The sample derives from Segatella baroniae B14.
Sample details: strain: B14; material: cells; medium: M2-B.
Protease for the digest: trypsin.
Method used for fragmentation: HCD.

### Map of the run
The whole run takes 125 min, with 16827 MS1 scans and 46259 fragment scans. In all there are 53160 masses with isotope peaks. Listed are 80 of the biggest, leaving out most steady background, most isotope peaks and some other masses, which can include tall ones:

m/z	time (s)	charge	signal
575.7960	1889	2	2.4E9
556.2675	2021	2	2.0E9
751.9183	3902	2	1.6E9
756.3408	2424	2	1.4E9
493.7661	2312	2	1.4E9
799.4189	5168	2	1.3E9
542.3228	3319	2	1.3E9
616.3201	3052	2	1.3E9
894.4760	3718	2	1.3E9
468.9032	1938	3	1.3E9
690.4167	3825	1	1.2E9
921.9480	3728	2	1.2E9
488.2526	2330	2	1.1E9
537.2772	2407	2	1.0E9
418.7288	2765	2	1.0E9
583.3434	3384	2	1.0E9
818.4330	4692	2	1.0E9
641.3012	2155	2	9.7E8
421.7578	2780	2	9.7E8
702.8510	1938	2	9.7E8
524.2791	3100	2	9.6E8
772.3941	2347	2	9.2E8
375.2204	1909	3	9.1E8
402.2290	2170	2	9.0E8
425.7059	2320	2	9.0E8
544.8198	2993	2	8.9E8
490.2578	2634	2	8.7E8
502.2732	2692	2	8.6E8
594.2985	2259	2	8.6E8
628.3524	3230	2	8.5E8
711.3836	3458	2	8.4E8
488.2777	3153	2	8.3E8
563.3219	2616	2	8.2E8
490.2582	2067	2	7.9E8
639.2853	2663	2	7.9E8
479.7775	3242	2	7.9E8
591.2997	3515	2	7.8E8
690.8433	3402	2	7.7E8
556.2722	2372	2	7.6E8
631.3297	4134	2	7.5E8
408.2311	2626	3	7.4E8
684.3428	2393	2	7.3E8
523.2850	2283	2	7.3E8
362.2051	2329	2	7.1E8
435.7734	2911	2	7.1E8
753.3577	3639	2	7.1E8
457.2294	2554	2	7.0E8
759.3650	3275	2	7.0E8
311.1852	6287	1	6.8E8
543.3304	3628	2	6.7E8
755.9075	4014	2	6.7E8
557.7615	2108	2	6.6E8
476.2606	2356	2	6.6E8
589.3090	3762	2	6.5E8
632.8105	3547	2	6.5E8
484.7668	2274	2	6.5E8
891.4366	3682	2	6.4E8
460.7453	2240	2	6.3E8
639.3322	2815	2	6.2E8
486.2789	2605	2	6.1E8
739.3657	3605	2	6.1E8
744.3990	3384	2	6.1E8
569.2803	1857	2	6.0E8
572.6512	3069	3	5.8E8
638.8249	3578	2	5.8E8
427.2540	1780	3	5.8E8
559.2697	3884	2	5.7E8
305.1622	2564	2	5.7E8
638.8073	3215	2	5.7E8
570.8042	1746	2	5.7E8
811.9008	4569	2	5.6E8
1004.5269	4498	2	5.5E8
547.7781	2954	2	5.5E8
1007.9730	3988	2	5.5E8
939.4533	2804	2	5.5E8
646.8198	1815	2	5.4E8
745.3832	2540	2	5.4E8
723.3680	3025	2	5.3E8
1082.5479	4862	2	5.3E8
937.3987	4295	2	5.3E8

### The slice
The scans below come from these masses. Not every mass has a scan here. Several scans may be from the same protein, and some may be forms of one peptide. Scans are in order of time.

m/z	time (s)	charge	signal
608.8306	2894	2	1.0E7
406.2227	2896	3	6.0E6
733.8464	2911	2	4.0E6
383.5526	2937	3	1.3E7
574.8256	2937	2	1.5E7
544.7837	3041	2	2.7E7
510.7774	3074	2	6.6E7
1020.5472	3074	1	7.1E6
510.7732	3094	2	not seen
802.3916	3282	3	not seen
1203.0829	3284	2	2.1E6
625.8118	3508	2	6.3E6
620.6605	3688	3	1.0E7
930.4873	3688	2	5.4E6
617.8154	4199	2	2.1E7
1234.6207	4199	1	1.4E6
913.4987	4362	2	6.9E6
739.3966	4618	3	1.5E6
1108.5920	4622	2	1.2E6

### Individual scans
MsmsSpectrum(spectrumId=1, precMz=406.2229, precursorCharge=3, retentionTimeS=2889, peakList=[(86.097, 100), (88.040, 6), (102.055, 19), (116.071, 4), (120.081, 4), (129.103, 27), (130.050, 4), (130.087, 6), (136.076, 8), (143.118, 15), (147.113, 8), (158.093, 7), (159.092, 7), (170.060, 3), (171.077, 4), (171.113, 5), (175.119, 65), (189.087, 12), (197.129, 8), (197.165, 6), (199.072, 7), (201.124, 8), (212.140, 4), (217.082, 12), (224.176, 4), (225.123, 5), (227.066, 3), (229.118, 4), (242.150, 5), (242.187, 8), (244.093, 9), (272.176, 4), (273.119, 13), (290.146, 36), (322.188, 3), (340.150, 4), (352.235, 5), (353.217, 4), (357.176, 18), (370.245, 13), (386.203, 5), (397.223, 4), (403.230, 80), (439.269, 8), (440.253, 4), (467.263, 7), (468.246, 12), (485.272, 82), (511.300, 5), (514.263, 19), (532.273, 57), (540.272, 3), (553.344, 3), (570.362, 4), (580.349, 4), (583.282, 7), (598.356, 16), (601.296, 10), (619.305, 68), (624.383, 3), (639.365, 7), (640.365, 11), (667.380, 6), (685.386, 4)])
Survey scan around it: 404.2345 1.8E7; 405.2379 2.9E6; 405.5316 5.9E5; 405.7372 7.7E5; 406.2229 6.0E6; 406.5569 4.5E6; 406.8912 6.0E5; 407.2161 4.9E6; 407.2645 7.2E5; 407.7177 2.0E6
Interpretation: KLQDLSELDR (confidence 99%)
Source protein: Outer membrane protein beta-barrel domain-containing protein (PBR_0800, D8E0H5, Segatella baroniae)
Fragment ions:
mz,ion
86.097,immonium L/I
88.040,immonium D
102.055,immonium E
158.093,y1-NH3
175.119,y1
189.087,internal SE-CO
199.072,internal SE-H2O
201.124,internal LS
217.082,internal SE
224.176,b2-H2O
229.118,internal DL
242.150,internal LQ
242.187,b2
244.093,internal QD
273.119,y2-NH3
290.146,y2
352.235,b3-H2O
353.217,b3-NH3
357.176,internal LQD
370.245,b3
386.203,y3-NH3
403.230,y3
467.263,b4-H2O
468.246,b4-NH3
485.272,b4
514.263,y4-H2O
532.273,y4
570.362,a5
580.349,b5-H2O
598.356,b5
601.296,y5-H2O
619.305,y5
667.380,b6-H2O
685.386,b6

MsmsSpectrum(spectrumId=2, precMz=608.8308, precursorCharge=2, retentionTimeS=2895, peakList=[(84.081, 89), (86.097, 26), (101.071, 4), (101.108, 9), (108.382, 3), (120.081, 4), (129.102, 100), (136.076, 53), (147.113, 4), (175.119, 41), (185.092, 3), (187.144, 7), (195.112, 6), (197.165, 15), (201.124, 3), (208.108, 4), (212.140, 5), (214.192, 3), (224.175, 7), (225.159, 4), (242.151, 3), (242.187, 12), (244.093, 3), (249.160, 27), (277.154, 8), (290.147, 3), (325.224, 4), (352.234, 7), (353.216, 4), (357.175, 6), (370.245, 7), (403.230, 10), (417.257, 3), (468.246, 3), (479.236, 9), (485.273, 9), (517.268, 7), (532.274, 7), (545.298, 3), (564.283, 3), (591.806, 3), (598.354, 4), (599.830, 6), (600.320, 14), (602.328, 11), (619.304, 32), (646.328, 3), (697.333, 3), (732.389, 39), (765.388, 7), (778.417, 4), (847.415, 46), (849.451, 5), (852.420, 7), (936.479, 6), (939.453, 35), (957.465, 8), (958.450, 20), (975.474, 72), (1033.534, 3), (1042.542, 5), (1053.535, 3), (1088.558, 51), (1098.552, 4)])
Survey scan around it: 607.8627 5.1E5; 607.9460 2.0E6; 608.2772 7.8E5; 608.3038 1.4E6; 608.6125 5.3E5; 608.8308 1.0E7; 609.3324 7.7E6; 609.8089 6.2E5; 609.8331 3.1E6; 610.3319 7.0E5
The same neutral mass as scan 1, in a different charge state and at about the same time. Recurring here: that scan's b3, b4, b5, y1, y2, y3, y4 and y5.
Interpretation: KLQDLSELDR (confidence 99%)
Source protein: Outer membrane protein beta-barrel domain-containing protein (PBR_0800, D8E0H5, Segatella baroniae)
Fragment ions:
mz,ion
84.081,immonium K-NH3
86.097,immonium L/I
101.071,immonium Q
101.108,a1
175.119,y1
201.124,internal LS
214.192,a2
224.175,b2-H2O
225.159,b2-NH3
242.151,internal LQ
242.187,b2
244.093,internal QD
290.147,y2
352.234,b3-H2O
353.216,b3-NH3
357.175,internal LQD
370.245,b3
403.230,y3
468.246,b4-NH3
479.236,y8-H2O(2+)
485.273,b4
532.274,y4
598.354,b5
599.830,prec-H2O(2+)
600.320,prec-NH3(2+)
619.304,y5
732.389,y6
847.415,y7
957.465,y8-H2O
958.450,y8-NH3
975.474,y8
1042.542,b9
1088.558,y9
Likely also present: LAPSATLAMSQK [z=2] - y1 147.113, y5 564.283, y7 778.417, y8 849.451, y9 936.479, y10 1033.534

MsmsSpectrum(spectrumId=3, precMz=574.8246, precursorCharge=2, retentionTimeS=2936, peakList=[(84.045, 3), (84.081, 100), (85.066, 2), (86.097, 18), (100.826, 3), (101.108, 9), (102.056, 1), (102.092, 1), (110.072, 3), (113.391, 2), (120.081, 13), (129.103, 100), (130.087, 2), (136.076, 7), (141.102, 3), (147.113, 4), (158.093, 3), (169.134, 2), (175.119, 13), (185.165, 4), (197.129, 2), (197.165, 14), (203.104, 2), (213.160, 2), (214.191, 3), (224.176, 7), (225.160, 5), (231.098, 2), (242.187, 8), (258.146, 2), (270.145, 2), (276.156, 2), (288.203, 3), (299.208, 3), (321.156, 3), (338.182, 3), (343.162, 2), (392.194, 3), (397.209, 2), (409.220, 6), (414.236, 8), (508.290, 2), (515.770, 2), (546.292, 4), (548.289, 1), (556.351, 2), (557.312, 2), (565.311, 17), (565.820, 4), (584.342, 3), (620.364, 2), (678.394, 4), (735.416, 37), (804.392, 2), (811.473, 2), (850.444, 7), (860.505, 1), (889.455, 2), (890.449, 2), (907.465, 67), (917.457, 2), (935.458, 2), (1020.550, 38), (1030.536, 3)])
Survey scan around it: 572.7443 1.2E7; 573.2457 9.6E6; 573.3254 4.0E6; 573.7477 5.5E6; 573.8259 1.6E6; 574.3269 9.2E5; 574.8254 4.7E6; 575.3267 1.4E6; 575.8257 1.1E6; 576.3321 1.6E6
Interpretation: KLGDGLGVAYR (confidence 99%)
Source protein: Outer membrane protein beta-barrel domain-containing protein (PBR_0800, D8E0H5, Segatella baroniae)
Fragment ions:
mz,ion
84.081,immonium K-NH3
86.097,immonium L/I
101.108,a1
136.076,immonium Y
158.093,y1-NH3
175.119,y1
214.191,a2
224.176,b2-H2O
225.160,b2-NH3
242.187,b2
299.208,b3
321.156,y2-NH3
338.182,y2
343.162,internal LGDG
392.194,y3-NH3
397.209,b4-NH3
409.220,y3
414.236,b4
508.290,y4
548.289,y5-NH3
556.351,a6
565.311,y5
565.820,prec-H2O(2+)
584.342,b6
678.394,y6
735.416,y7
811.473,b9
850.444,y8
889.455,y9-H2O
907.465,y9
1020.550,y10

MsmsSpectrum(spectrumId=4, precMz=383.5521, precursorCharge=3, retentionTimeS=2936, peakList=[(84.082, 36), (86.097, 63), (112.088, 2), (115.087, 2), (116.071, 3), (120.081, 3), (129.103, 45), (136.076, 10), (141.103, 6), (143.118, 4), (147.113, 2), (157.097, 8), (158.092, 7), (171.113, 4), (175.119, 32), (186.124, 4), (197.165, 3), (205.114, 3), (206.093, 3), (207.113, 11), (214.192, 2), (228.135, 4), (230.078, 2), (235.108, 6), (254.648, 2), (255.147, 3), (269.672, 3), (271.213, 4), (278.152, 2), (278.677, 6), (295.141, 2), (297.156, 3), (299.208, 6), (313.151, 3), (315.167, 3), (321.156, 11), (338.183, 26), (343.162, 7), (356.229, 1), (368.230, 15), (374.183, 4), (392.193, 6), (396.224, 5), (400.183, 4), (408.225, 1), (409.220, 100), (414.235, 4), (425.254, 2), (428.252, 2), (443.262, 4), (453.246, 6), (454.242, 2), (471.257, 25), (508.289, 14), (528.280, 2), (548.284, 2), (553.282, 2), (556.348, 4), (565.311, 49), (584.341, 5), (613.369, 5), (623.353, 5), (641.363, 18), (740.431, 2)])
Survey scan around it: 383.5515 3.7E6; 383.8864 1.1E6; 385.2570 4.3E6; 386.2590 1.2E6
The same neutral mass as scan 3, at another charge and at about the same time. The peaks in common include scan 3's b3, b4, b6, y1, y2, y3, y4 and y5.
Interpretation: KLGDGLGVAYR (confidence 99%)
Source protein: Outer membrane protein beta-barrel domain-containing protein (PBR_0800, D8E0H5, Segatella baroniae)
Fragment ions:
mz,ion
84.082,immonium K-NH3
86.097,immonium L/I
112.088,immonium R-NH3
129.103,internal GV-CO
136.076,immonium Y
141.103,b3-H2O(2+)
143.118,internal LG-CO
157.097,internal GV
158.092,y1-NH3
171.113,internal LG
175.119,y1
205.114,y3(2+)
207.113,internal AY-CO
214.192,a2
228.135,internal GLG
230.078,internal GDG
235.108,internal AY
254.648,y4(2+)
271.213,a3
299.208,b3
321.156,y2-NH3
338.183,y2
343.162,internal LGDG
392.193,y3-NH3
396.224,b4-H2O
409.220,y3
414.235,b4
443.262,a5
453.246,b5-H2O
471.257,b5
508.289,y4
548.284,y5-NH3
556.348,a6
565.311,y5
584.341,b6
613.369,a7
623.353,b7-H2O
641.363,b7
740.431,b8

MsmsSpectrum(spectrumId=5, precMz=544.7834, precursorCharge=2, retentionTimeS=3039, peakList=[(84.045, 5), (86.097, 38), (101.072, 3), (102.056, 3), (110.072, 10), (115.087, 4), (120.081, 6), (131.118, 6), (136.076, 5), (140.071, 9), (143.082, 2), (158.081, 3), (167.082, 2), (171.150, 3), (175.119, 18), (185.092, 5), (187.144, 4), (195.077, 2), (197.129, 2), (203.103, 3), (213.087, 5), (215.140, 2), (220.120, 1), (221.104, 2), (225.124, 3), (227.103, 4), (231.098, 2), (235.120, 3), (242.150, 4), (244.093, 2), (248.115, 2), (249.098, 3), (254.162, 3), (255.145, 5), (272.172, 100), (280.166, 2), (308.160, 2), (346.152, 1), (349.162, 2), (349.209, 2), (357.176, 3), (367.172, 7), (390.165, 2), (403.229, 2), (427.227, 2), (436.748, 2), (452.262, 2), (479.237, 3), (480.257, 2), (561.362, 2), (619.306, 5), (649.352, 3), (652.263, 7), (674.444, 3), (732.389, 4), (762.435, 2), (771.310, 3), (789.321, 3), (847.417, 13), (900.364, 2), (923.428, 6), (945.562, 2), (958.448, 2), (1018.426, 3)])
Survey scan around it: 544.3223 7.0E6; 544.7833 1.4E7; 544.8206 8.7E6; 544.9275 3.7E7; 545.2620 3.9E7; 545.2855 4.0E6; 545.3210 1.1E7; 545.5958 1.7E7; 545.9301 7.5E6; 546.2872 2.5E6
Relative to scan 1, this peptide measures about 128.09 Da lighter. Shared peaks include scan 1's y1, y3 and y5. Shifted by that mass: scan 1's b3 to 242.150 (b2 here), b4 to 357.176 (b3 here).
Interpretation: LQDLSELDR (confidence 99%)
Source protein: Outer membrane protein beta-barrel domain-containing protein (PBR_0800, D8E0H5, Segatella baroniae)
Fragment ions:
mz,ion
84.045,immonium E-H2O
86.097,immonium L/I
101.072,immonium Q
102.056,immonium E
175.119,y1
225.124,b2-NH3
242.150,b2
357.176,b3
403.229,y3
479.237,y8-H2O(2+)
619.306,y5
732.389,y6
847.417,y7
958.448,y8-NH3

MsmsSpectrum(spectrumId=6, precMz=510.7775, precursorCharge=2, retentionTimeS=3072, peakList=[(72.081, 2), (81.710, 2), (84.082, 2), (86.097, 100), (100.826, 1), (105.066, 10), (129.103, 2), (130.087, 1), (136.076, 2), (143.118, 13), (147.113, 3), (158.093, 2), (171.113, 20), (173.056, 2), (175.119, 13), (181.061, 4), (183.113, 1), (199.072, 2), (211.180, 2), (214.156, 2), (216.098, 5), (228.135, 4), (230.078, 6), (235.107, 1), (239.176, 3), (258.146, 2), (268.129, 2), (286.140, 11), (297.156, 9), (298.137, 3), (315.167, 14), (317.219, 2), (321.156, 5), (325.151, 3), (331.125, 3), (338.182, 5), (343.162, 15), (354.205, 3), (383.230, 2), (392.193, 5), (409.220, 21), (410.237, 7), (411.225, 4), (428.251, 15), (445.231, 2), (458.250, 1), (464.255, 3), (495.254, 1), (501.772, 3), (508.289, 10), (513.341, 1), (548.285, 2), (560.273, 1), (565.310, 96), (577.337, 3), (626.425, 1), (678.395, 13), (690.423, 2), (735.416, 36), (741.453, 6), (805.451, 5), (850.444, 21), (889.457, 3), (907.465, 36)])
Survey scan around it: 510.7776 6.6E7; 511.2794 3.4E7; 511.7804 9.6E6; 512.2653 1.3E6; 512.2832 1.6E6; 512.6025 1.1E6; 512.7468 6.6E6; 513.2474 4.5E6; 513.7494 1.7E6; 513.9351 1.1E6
Compared with scan 4, this peptide measures about 128.09 Da lighter. Recurring here: that scan's y1, y2, y3, y4 and y5. Moved by the same mass: that scan's b3 to 171.113 (b2 here), b4 to 286.140 (b3 here), b5 to 343.162 (b4 here).
Interpretation: LGDGLGVAYR (confidence 99%)
Source protein: Outer membrane protein beta-barrel domain-containing protein (PBR_0800, D8E0H5, Segatella baroniae)
Fragment ions:
mz,ion
72.081,immonium V
86.097,immonium L/I
136.076,immonium Y
143.118,a2
158.093,y1-NH3
171.113,b2
173.056,internal GD
175.119,y1
228.135,internal GLG
230.078,internal GDG
235.107,internal AY
258.146,a3
268.129,b3-H2O
286.140,b3
315.167,a4
321.156,y2-NH3
325.151,b4-H2O
338.182,y2
343.162,b4
392.193,y3-NH3
409.220,y3
445.231,y9-H2O(2+)
495.254,b6-H2O
501.772,prec-H2O(2+)
508.289,y4
548.285,y5-NH3
565.310,y5
678.395,y6
735.416,y7
850.444,y8
889.457,y9-H2O
907.465,y9

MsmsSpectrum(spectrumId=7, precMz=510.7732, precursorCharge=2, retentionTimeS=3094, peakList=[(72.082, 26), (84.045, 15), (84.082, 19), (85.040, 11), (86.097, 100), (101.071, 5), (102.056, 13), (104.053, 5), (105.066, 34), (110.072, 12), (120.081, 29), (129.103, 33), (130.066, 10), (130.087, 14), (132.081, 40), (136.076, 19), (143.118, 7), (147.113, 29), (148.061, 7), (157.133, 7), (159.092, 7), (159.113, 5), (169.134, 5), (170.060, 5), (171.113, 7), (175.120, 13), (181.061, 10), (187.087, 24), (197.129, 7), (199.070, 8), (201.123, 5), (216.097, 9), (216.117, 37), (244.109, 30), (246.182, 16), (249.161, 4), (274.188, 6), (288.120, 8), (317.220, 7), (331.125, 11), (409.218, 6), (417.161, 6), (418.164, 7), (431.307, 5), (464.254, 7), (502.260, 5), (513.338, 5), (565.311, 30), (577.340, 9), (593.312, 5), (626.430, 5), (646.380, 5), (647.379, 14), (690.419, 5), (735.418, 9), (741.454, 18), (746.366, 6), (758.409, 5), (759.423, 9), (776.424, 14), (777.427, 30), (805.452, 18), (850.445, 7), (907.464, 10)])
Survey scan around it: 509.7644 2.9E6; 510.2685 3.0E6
Interpretation: SQDLLM[Oxidation]AVK (confidence 90%)
Source protein: Putative RagA protein (PBR_0001, D8DXH1, Segatella baroniae)
Fragment ions:
mz,ion
72.082,immonium V
84.045,immonium Q-NH3
84.082,immonium K-NH3
86.097,immonium L/I
101.071,immonium Q
104.053,immonium M
129.103,y1-H2O
130.087,y1-NH3
147.113,y1
199.070,b2-NH3
216.097,b2
246.182,y2
317.220,y3
331.125,b3
464.254,y4
502.260,prec-NH3(2+)
513.338,y5-CH4SO
577.340,y5
690.419,y6
741.454,y7-CH4SO
805.452,y7
Likely also present: LGDGLGVAYR [z=2] - b2 171.113, y1 175.120, y3 409.218, y5 565.311, y7 735.418, y8 850.445, y9 907.464

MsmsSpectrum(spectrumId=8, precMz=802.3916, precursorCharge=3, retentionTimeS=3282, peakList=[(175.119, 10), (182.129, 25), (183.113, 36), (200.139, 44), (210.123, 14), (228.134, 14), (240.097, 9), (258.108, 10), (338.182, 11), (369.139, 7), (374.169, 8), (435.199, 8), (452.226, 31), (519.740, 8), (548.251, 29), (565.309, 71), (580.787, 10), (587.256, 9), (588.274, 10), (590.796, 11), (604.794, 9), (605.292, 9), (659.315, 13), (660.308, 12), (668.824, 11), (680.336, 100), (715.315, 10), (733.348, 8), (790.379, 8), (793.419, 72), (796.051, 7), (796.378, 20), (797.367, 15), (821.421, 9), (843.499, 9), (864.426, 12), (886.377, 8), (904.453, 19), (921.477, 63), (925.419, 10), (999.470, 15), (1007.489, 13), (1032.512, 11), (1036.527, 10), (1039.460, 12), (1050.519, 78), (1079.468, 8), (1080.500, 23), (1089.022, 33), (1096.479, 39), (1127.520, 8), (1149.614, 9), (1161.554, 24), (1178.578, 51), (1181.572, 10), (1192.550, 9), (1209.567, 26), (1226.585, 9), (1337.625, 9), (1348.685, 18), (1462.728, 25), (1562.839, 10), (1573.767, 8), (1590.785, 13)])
Interpretation: QVYSQAHQNGLQEQIDINYR with an M+1 precursor (confidence 99%)
Source protein: Outer membrane protein beta-barrel domain-containing protein (PBR_0800, D8E0H5, Segatella baroniae)
Fragment ions:
mz,ion
175.119,y1
200.139,a2
210.123,b2-H2O
228.134,b2
240.097,internal QE-H2O
258.108,internal QE
338.182,y2
374.169,b3-NH3
435.199,y3-NH3
452.226,y3
519.740,b9-H2O(2+)
548.251,b10-H2O(2+)
565.309,y4
580.787,y9-H2O(2+)
588.274,b5-H2O
604.794,b11-H2O(2+)
605.292,b11-H2O(2+) M+1
659.315,b6-H2O
668.824,b12-H2O(2+)
680.336,y5
733.348,b13-H2O(2+)
793.419,y6
796.051,prec-H2O(3+)
796.378,prec-NH3(3+)
864.426,y14(2+)
904.453,y7-NH3
921.477,y7
925.419,b8-NH3
1007.489,y17(2+)
1032.512,y8-H2O
1039.460,b9-NH3
1050.519,y8
1080.500,y18-NH3(2+)
1089.022,y18(2+)
1096.479,b10-NH3
1161.554,y9-NH3
1178.578,y9
1209.567,b11-NH3
1226.585,b11
1337.625,b12-NH3
1348.685,y11
1462.728,y12
1573.767,y13-NH3
1590.785,y13

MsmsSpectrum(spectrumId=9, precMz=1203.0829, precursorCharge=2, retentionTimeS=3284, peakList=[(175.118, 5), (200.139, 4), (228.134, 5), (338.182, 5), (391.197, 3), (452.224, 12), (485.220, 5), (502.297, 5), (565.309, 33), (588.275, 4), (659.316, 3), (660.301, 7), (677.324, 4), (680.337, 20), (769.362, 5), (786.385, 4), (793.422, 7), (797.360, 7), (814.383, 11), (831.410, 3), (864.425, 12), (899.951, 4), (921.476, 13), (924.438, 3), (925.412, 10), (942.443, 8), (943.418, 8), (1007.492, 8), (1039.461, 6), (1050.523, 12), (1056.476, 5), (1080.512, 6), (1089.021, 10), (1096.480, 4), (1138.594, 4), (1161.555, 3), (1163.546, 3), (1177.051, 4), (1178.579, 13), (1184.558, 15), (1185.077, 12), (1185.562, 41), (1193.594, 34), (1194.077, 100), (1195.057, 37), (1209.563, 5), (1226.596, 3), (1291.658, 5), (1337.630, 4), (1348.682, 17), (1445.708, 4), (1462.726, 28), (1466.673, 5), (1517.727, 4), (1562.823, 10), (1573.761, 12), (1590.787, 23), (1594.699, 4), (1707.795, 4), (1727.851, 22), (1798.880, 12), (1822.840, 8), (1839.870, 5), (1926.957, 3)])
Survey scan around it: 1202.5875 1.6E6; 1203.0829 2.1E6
Interpretation: QVYSQAHQNGLQEQIDINYR with an M+1 precursor (confidence 99%)
Source protein: Outer membrane protein beta-barrel domain-containing protein (PBR_0800, D8E0H5, Segatella baroniae)
Fragment ions:
mz,ion
175.118,y1
200.139,a2
228.134,b2
338.182,y2
391.197,b3
452.224,y3
565.309,y4
588.275,b5-H2O
659.316,b6-H2O
660.301,b6-NH3
677.324,b6
680.337,y5
786.385,a7
793.422,y6
797.360,b7-NH3
814.383,b7
864.425,y14(2+)
899.951,y15(2+)
921.476,y7
924.438,b8-H2O
925.412,b8-NH3
942.443,b8
1007.492,y17(2+)
1039.461,b9-NH3
1050.523,y8
1056.476,b9
1080.512,y18-NH3(2+)
1089.021,y18(2+)
1096.480,b10-NH3
1161.555,y9-NH3
1178.579,y9
1194.077,prec-NH3(2+)
1209.563,b11-NH3
1226.596,b11
1291.658,y10
1337.630,b12-NH3
1348.682,y11
1445.708,y12-NH3
1462.726,y12
1466.673,b13-NH3
1573.761,y13-NH3
1590.787,y13
1707.795,b15-NH3
1727.851,y14
1798.880,y15
1822.840,b16-NH3
1839.870,b16
1926.957,y16

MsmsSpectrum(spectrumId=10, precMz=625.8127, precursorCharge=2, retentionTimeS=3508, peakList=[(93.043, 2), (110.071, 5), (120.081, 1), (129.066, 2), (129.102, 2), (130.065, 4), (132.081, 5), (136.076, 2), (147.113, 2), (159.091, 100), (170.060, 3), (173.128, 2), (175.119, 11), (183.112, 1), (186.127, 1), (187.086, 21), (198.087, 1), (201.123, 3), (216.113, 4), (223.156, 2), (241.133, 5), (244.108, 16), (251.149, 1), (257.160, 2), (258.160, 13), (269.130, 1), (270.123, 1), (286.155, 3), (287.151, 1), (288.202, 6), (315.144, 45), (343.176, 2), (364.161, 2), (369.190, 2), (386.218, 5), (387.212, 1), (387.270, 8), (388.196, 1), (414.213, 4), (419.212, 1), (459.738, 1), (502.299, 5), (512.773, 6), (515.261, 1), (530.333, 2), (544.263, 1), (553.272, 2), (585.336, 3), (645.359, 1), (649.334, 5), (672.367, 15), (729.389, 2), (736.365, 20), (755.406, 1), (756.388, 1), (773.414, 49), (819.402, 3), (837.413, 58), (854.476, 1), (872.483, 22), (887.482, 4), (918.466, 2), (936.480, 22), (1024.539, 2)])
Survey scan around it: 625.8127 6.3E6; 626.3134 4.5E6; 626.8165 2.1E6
Interpretation: AGWVTSM[Oxidation]DVLR (confidence 99%)
Source protein: Outer membrane protein beta-barrel domain-containing protein (PBR_0800, D8E0H5, Segatella baroniae)
Fragment ions:
mz,ion
129.066,b2
159.091,immonium W
173.128,internal VT-CO
175.119,y1
183.112,internal VT-H2O
201.123,internal VT
216.113,internal GW-CO
244.108,internal GW
258.160,internal WV-CO
286.155,internal WV
287.151,a3
288.202,y2
315.144,b3
343.176,internal GWV
386.218,a4
387.212,y7-CH4SO(2+)
387.270,y3
414.213,b4
419.212,y7(2+)
459.738,y8-H2O(2+)
502.299,y4
515.261,b5
553.272,y9-NH3(2+)
585.336,y5-CH4SO
649.334,y5
672.367,y6-CH4SO
736.365,y6
773.414,y7-CH4SO
819.402,y7-H2O
837.413,y7
872.483,y8-CH4SO
918.466,y8-H2O
936.480,y8

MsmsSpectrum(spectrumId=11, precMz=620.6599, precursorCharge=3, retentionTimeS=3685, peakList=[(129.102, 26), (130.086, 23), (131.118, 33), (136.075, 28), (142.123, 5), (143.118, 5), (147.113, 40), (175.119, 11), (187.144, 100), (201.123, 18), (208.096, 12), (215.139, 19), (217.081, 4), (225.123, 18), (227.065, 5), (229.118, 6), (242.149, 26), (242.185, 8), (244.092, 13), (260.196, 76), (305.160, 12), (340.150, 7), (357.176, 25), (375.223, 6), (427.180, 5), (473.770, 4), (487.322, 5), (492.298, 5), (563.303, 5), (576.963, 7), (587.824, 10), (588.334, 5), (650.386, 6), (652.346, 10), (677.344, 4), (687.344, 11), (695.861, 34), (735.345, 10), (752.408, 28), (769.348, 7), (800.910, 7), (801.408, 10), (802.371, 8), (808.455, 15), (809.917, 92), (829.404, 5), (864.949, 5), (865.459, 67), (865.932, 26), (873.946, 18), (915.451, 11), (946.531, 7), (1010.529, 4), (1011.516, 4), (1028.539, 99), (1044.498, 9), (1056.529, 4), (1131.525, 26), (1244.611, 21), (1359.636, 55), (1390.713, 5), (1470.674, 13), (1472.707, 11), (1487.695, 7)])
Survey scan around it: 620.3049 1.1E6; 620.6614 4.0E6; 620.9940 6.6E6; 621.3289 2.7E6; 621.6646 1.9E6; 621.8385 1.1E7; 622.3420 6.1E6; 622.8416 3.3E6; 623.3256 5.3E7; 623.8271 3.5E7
Compared with scan 5, this peptide measures about 771.41 Da heavier. The peaks in common include scan 5's b2 and b3. Moved by the same mass: that scan's y1 to 946.531 (y8 here), y5 to 1390.713 (y12 here).
Interpretation: LQDLSELDRLNSTDIK (confidence 99%)
Source protein: Outer membrane protein beta-barrel domain-containing protein (PBR_0800, D8E0H5, Segatella baroniae)
Fragment ions:
mz,ion
129.102,y1-H2O
130.086,y1-NH3
147.113,y1
225.123,b2-NH3
242.149,b2
242.185,y2-H2O
260.196,y2
340.150,b3-NH3
357.176,b3
375.223,y3
473.770,y8(2+)
563.303,y5
587.824,y10(2+)
652.346,y11(2+)
677.344,y6
687.344,y12-NH3(2+)
695.861,y12(2+)
752.408,y13(2+)
801.408,y14-NH3(2+)
809.917,y14(2+)
873.946,y15(2+)
946.531,y8
1390.713,y12

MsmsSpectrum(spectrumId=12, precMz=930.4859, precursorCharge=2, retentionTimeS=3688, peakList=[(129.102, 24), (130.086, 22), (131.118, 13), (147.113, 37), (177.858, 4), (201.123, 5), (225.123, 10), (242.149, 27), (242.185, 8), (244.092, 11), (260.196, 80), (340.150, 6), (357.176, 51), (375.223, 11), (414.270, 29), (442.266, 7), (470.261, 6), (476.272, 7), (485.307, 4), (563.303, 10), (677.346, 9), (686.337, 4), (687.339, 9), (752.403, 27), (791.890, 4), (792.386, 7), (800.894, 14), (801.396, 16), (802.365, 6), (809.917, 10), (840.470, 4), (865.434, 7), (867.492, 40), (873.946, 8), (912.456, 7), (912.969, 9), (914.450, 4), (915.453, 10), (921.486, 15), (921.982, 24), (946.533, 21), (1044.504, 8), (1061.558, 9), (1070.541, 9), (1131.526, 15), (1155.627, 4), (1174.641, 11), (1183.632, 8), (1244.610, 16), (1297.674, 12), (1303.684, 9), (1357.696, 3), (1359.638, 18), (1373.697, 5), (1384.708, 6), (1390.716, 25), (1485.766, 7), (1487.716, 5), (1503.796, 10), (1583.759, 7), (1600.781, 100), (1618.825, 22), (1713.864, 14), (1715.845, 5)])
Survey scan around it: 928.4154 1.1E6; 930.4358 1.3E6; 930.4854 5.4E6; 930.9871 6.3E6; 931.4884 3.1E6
Same neutral mass as scan 11, in a different charge state and at about the same time. The peaks in common include that scan's y3, y5, y6, y8, y12, y13(2+), y14(2+) and y15(2+).
Interpretation: LQDLSELDRLNSTDIK (confidence 99%)
Source protein: Outer membrane protein beta-barrel domain-containing protein (PBR_0800, D8E0H5, Segatella baroniae)
Fragment ions:
mz,ion
129.102,y1-H2O
130.086,y1-NH3
147.113,y1
201.123,internal LS
225.123,b2-NH3
242.149,b2
242.185,y2-H2O
244.092,internal QD
260.196,y2
340.150,b3-NH3
357.176,b3
375.223,y3
442.266,a4
470.261,b4
476.272,y4
563.303,y5
677.346,y6
686.337,b6
752.403,y13(2+)
791.890,b14-H2O(2+)
792.386,b14-NH3(2+)
800.894,b14(2+)
801.396,y14-NH3(2+)
809.917,y14(2+)
865.434,y15-NH3(2+)
873.946,y15(2+)
914.450,b8
921.486,prec-H2O(2+)
921.982,prec-NH3(2+)
946.533,y8
1061.558,y9
1070.541,b9
1174.641,y10
1183.632,b10
1297.674,b11
1303.684,y11
1373.697,y12-NH3
1384.708,b12
1390.716,y12
1485.766,b13
1503.796,y13
1583.759,b14-NH3
1600.781,b14
1618.825,y14
1713.864,b15

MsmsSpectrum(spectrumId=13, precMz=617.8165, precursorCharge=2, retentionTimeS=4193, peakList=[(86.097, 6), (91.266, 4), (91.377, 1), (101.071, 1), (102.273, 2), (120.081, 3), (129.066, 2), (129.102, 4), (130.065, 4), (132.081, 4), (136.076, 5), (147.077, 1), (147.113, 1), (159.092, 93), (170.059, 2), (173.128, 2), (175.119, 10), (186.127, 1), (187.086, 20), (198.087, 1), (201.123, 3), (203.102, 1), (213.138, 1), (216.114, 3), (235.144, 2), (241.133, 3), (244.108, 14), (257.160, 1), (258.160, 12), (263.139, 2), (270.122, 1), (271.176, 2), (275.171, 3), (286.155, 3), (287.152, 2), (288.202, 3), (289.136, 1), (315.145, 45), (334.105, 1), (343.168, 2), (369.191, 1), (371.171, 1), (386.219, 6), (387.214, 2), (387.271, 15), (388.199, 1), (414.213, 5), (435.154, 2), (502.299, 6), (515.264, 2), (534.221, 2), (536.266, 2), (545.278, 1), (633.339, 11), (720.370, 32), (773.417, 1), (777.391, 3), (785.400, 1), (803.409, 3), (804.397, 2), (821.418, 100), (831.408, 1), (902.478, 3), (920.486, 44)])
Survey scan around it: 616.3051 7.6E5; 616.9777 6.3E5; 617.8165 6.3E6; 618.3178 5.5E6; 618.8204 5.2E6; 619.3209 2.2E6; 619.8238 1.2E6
Relative to scan 10, the neutral mass is about 15.99 Da lighter. The peaks in common include that scan's b2, b3, b4, b5, y1, y2, y3 and y4. Moved by the same mass: scan 10's y5 to 633.339, y6 to 720.370, y7 to 821.418, y8 to 920.486.
Interpretation: AGWVTSMDVLR (confidence 99%)
Source protein: Outer membrane protein beta-barrel domain-containing protein (PBR_0800, D8E0H5, Segatella baroniae)
Fragment ions:
mz,ion
86.097,immonium L/I
101.071,a2
129.066,b2
159.092,immonium W
173.128,internal VT-CO
175.119,y1
201.123,internal VT
216.114,internal GW-CO
244.108,internal GW
258.160,internal WV-CO
271.176,y2-NH3
286.155,internal WV
287.152,a3
288.202,y2
315.145,b3
334.105,internal SMD
386.219,a4
387.271,y3
414.213,b4
435.154,internal TSMD
502.299,y4
515.264,b5
545.278,y9-NH3(2+)
633.339,y5
720.370,y6
803.409,y7-H2O
804.397,y7-NH3
821.418,y7
902.478,y8-H2O
920.486,y8

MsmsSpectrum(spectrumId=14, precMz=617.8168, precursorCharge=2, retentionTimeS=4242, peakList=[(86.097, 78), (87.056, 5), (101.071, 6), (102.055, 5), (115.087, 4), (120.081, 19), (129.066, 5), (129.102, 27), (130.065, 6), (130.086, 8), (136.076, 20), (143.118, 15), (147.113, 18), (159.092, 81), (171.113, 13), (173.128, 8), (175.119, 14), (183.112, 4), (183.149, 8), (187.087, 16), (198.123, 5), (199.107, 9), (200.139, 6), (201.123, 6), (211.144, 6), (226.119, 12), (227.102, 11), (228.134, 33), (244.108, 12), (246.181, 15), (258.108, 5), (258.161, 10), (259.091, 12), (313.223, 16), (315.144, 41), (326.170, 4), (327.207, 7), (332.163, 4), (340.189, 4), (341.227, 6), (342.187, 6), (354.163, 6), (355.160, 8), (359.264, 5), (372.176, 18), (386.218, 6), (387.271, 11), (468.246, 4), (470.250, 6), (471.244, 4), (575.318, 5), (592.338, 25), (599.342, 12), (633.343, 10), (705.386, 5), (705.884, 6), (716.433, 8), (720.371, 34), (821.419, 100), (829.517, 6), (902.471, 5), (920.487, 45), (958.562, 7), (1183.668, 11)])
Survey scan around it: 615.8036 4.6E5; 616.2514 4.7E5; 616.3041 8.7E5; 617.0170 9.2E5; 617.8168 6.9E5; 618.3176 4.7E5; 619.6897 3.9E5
Same precursor as scan 13. The peaks in common include scan 13's b2, b3, y1, y3, y5, y6, y7 and y8.
Interpretation: AGWVTSMDVLR (confidence 99%)
Source protein: Outer membrane protein beta-barrel domain-containing protein (PBR_0800, D8E0H5, Segatella baroniae)
Fragment ions:
mz,ion
86.097,immonium L/I
101.071,a2
129.066,b2
159.092,immonium W
173.128,internal VT-CO
175.119,y1
183.112,internal VT-H2O
201.123,internal VT
244.108,internal GW
315.144,b3
387.271,y3
633.343,y5
720.371,y6
821.419,y7
902.471,y8-H2O
920.487,y8

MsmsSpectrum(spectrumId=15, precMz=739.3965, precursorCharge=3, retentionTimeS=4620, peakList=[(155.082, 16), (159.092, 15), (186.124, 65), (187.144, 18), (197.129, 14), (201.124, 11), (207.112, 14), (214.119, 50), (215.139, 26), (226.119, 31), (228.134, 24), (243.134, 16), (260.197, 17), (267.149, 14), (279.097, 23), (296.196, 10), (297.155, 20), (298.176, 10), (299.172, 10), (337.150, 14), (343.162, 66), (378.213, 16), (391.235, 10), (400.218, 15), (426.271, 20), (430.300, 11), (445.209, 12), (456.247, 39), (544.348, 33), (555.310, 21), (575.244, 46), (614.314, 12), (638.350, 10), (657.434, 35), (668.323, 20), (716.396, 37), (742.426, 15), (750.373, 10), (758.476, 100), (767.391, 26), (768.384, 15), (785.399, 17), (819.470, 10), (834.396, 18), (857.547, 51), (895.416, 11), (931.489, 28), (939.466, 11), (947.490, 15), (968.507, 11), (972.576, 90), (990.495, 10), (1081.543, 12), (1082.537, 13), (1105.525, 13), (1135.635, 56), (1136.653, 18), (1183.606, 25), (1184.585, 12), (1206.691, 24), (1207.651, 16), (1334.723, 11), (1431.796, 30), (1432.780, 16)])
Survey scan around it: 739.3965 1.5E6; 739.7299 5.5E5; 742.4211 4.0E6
Interpretation: NVELVTEPGAAYDVTINAVIK (confidence 99%)
Source protein: Outer membrane protein beta-barrel domain-containing protein (PBR_0800, D8E0H5, Segatella baroniae)
Fragment ions:
mz,ion
155.082,internal PG
186.124,a2
187.144,internal TI-CO
197.129,internal TI-H2O
201.124,internal VT
214.119,b2
215.139,internal TI
226.119,internal PGA
228.134,internal IN
243.134,internal EL
260.197,y2
279.097,internal YD
297.155,internal PGAA
299.172,internal INA
343.162,b3
400.218,internal TINA
430.300,y4
456.247,b4
544.348,y5
555.310,b5
575.244,internal PGAAYD
638.350,b6-H2O
657.434,y6
716.396,y14(2+)
758.476,y7
767.391,b7-H2O
768.384,b7-NH3
785.399,b7
857.547,y8
939.466,b9
972.576,y9
1081.543,b11
1082.537,b11 M+1
1135.635,y10
1206.691,y11
1334.723,y13
1431.796,y14

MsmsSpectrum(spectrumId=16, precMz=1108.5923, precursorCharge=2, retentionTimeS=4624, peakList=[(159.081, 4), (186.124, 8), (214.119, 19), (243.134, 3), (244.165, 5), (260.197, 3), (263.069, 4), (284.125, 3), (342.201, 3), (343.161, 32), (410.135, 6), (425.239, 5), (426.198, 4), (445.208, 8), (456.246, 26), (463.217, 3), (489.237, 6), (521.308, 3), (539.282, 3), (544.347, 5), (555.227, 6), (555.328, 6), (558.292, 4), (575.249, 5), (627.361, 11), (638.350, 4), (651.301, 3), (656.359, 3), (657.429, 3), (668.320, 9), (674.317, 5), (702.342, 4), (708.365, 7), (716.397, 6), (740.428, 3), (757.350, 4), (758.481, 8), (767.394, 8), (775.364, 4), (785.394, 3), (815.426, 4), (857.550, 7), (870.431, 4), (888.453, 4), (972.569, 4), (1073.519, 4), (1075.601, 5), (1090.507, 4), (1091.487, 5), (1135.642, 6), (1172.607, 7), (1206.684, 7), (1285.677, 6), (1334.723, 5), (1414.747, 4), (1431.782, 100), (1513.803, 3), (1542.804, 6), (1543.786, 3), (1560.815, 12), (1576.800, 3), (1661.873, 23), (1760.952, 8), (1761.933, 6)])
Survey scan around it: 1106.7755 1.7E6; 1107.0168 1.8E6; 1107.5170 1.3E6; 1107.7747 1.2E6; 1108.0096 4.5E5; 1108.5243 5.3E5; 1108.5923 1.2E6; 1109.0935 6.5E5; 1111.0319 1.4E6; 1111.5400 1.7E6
The same neutral mass as scan 15, at another charge and at about the same time. Recurring here: scan 15's y7, y8, y9, y10, y11, y13, y14 and y14(2+).
Interpretation: NVELVTEPGAAYDVTINAVIK (confidence 99%)
Source protein: Outer membrane protein beta-barrel domain-containing protein (PBR_0800, D8E0H5, Segatella baroniae)
Fragment ions:
mz,ion
186.124,a2
214.119,b2
243.134,internal EL
260.197,y2
284.125,internal EPG
342.201,internal VEL
343.161,b3
456.246,b4
544.347,y5
575.249,internal PGAAYD
638.350,b6-H2O
656.359,b6
657.429,y6
716.397,y14(2+)
758.481,y7
767.394,b7-H2O
785.394,b7
857.550,y8
972.569,y9
1135.642,y10
1206.684,y11
1334.723,y13
1414.747,y14-NH3
1431.782,y14
1542.804,y15-H2O
1543.786,y15-NH3
1560.815,y15
1661.873,y16
1760.952,y17

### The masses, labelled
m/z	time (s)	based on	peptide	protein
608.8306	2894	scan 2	KLQDLSELDR	Outer membrane protein beta-barrel domain-containing protein (D8E0H5)
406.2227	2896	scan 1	KLQDLSELDR	Outer membrane protein beta-barrel domain-containing protein (D8E0H5)
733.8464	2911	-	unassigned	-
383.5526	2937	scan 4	KLGDGLGVAYR	Outer membrane protein beta-barrel domain-containing protein (D8E0H5)
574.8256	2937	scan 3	KLGDGLGVAYR	Outer membrane protein beta-barrel domain-containing protein (D8E0H5)
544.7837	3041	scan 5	LQDLSELDR	Outer membrane protein beta-barrel domain-containing protein (D8E0H5)
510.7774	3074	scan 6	LGDGLGVAYR	Outer membrane protein beta-barrel domain-containing protein (D8E0H5)
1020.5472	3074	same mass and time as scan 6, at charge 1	LGDGLGVAYR	Outer membrane protein beta-barrel domain-containing protein (D8E0H5)
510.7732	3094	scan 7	SQDLLM[Oxidation]AVK	Putative RagA protein (D8DXH1)
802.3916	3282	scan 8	QVYSQAHQNGLQEQIDINYR with an M+1 precursor	Outer membrane protein beta-barrel domain-containing protein (D8E0H5)
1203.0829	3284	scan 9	QVYSQAHQNGLQEQIDINYR with an M+1 precursor	Outer membrane protein beta-barrel domain-containing protein (D8E0H5)
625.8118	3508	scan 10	AGWVTSM[Oxidation]DVLR	Outer membrane protein beta-barrel domain-containing protein (D8E0H5)
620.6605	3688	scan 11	LQDLSELDRLNSTDIK	Outer membrane protein beta-barrel domain-containing protein (D8E0H5)
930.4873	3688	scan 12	LQDLSELDRLNSTDIK	Outer membrane protein beta-barrel domain-containing protein (D8E0H5)
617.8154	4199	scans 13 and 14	AGWVTSMDVLR	Outer membrane protein beta-barrel domain-containing protein (D8E0H5)
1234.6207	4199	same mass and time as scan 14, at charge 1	AGWVTSMDVLR	Outer membrane protein beta-barrel domain-containing protein (D8E0H5)
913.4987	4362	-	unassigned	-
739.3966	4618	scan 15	NVELVTEPGAAYDVTINAVIK	Outer membrane protein beta-barrel domain-containing protein (D8E0H5)
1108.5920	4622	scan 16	NVELVTEPGAAYDVTINAVIK	Outer membrane protein beta-barrel domain-containing protein (D8E0H5)

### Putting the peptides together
- Scans 1, 2, 3, 4, 5, 6, 8, 9, 10, 11, 12, 13, 14, 15 and 16: 8 peptides of Outer membrane protein beta-barrel domain-containing protein (PBR_0800, D8E0H5, Segatella baroniae). These scans cover residues 169-206, 212-242 and 320-330 of its 767 residues.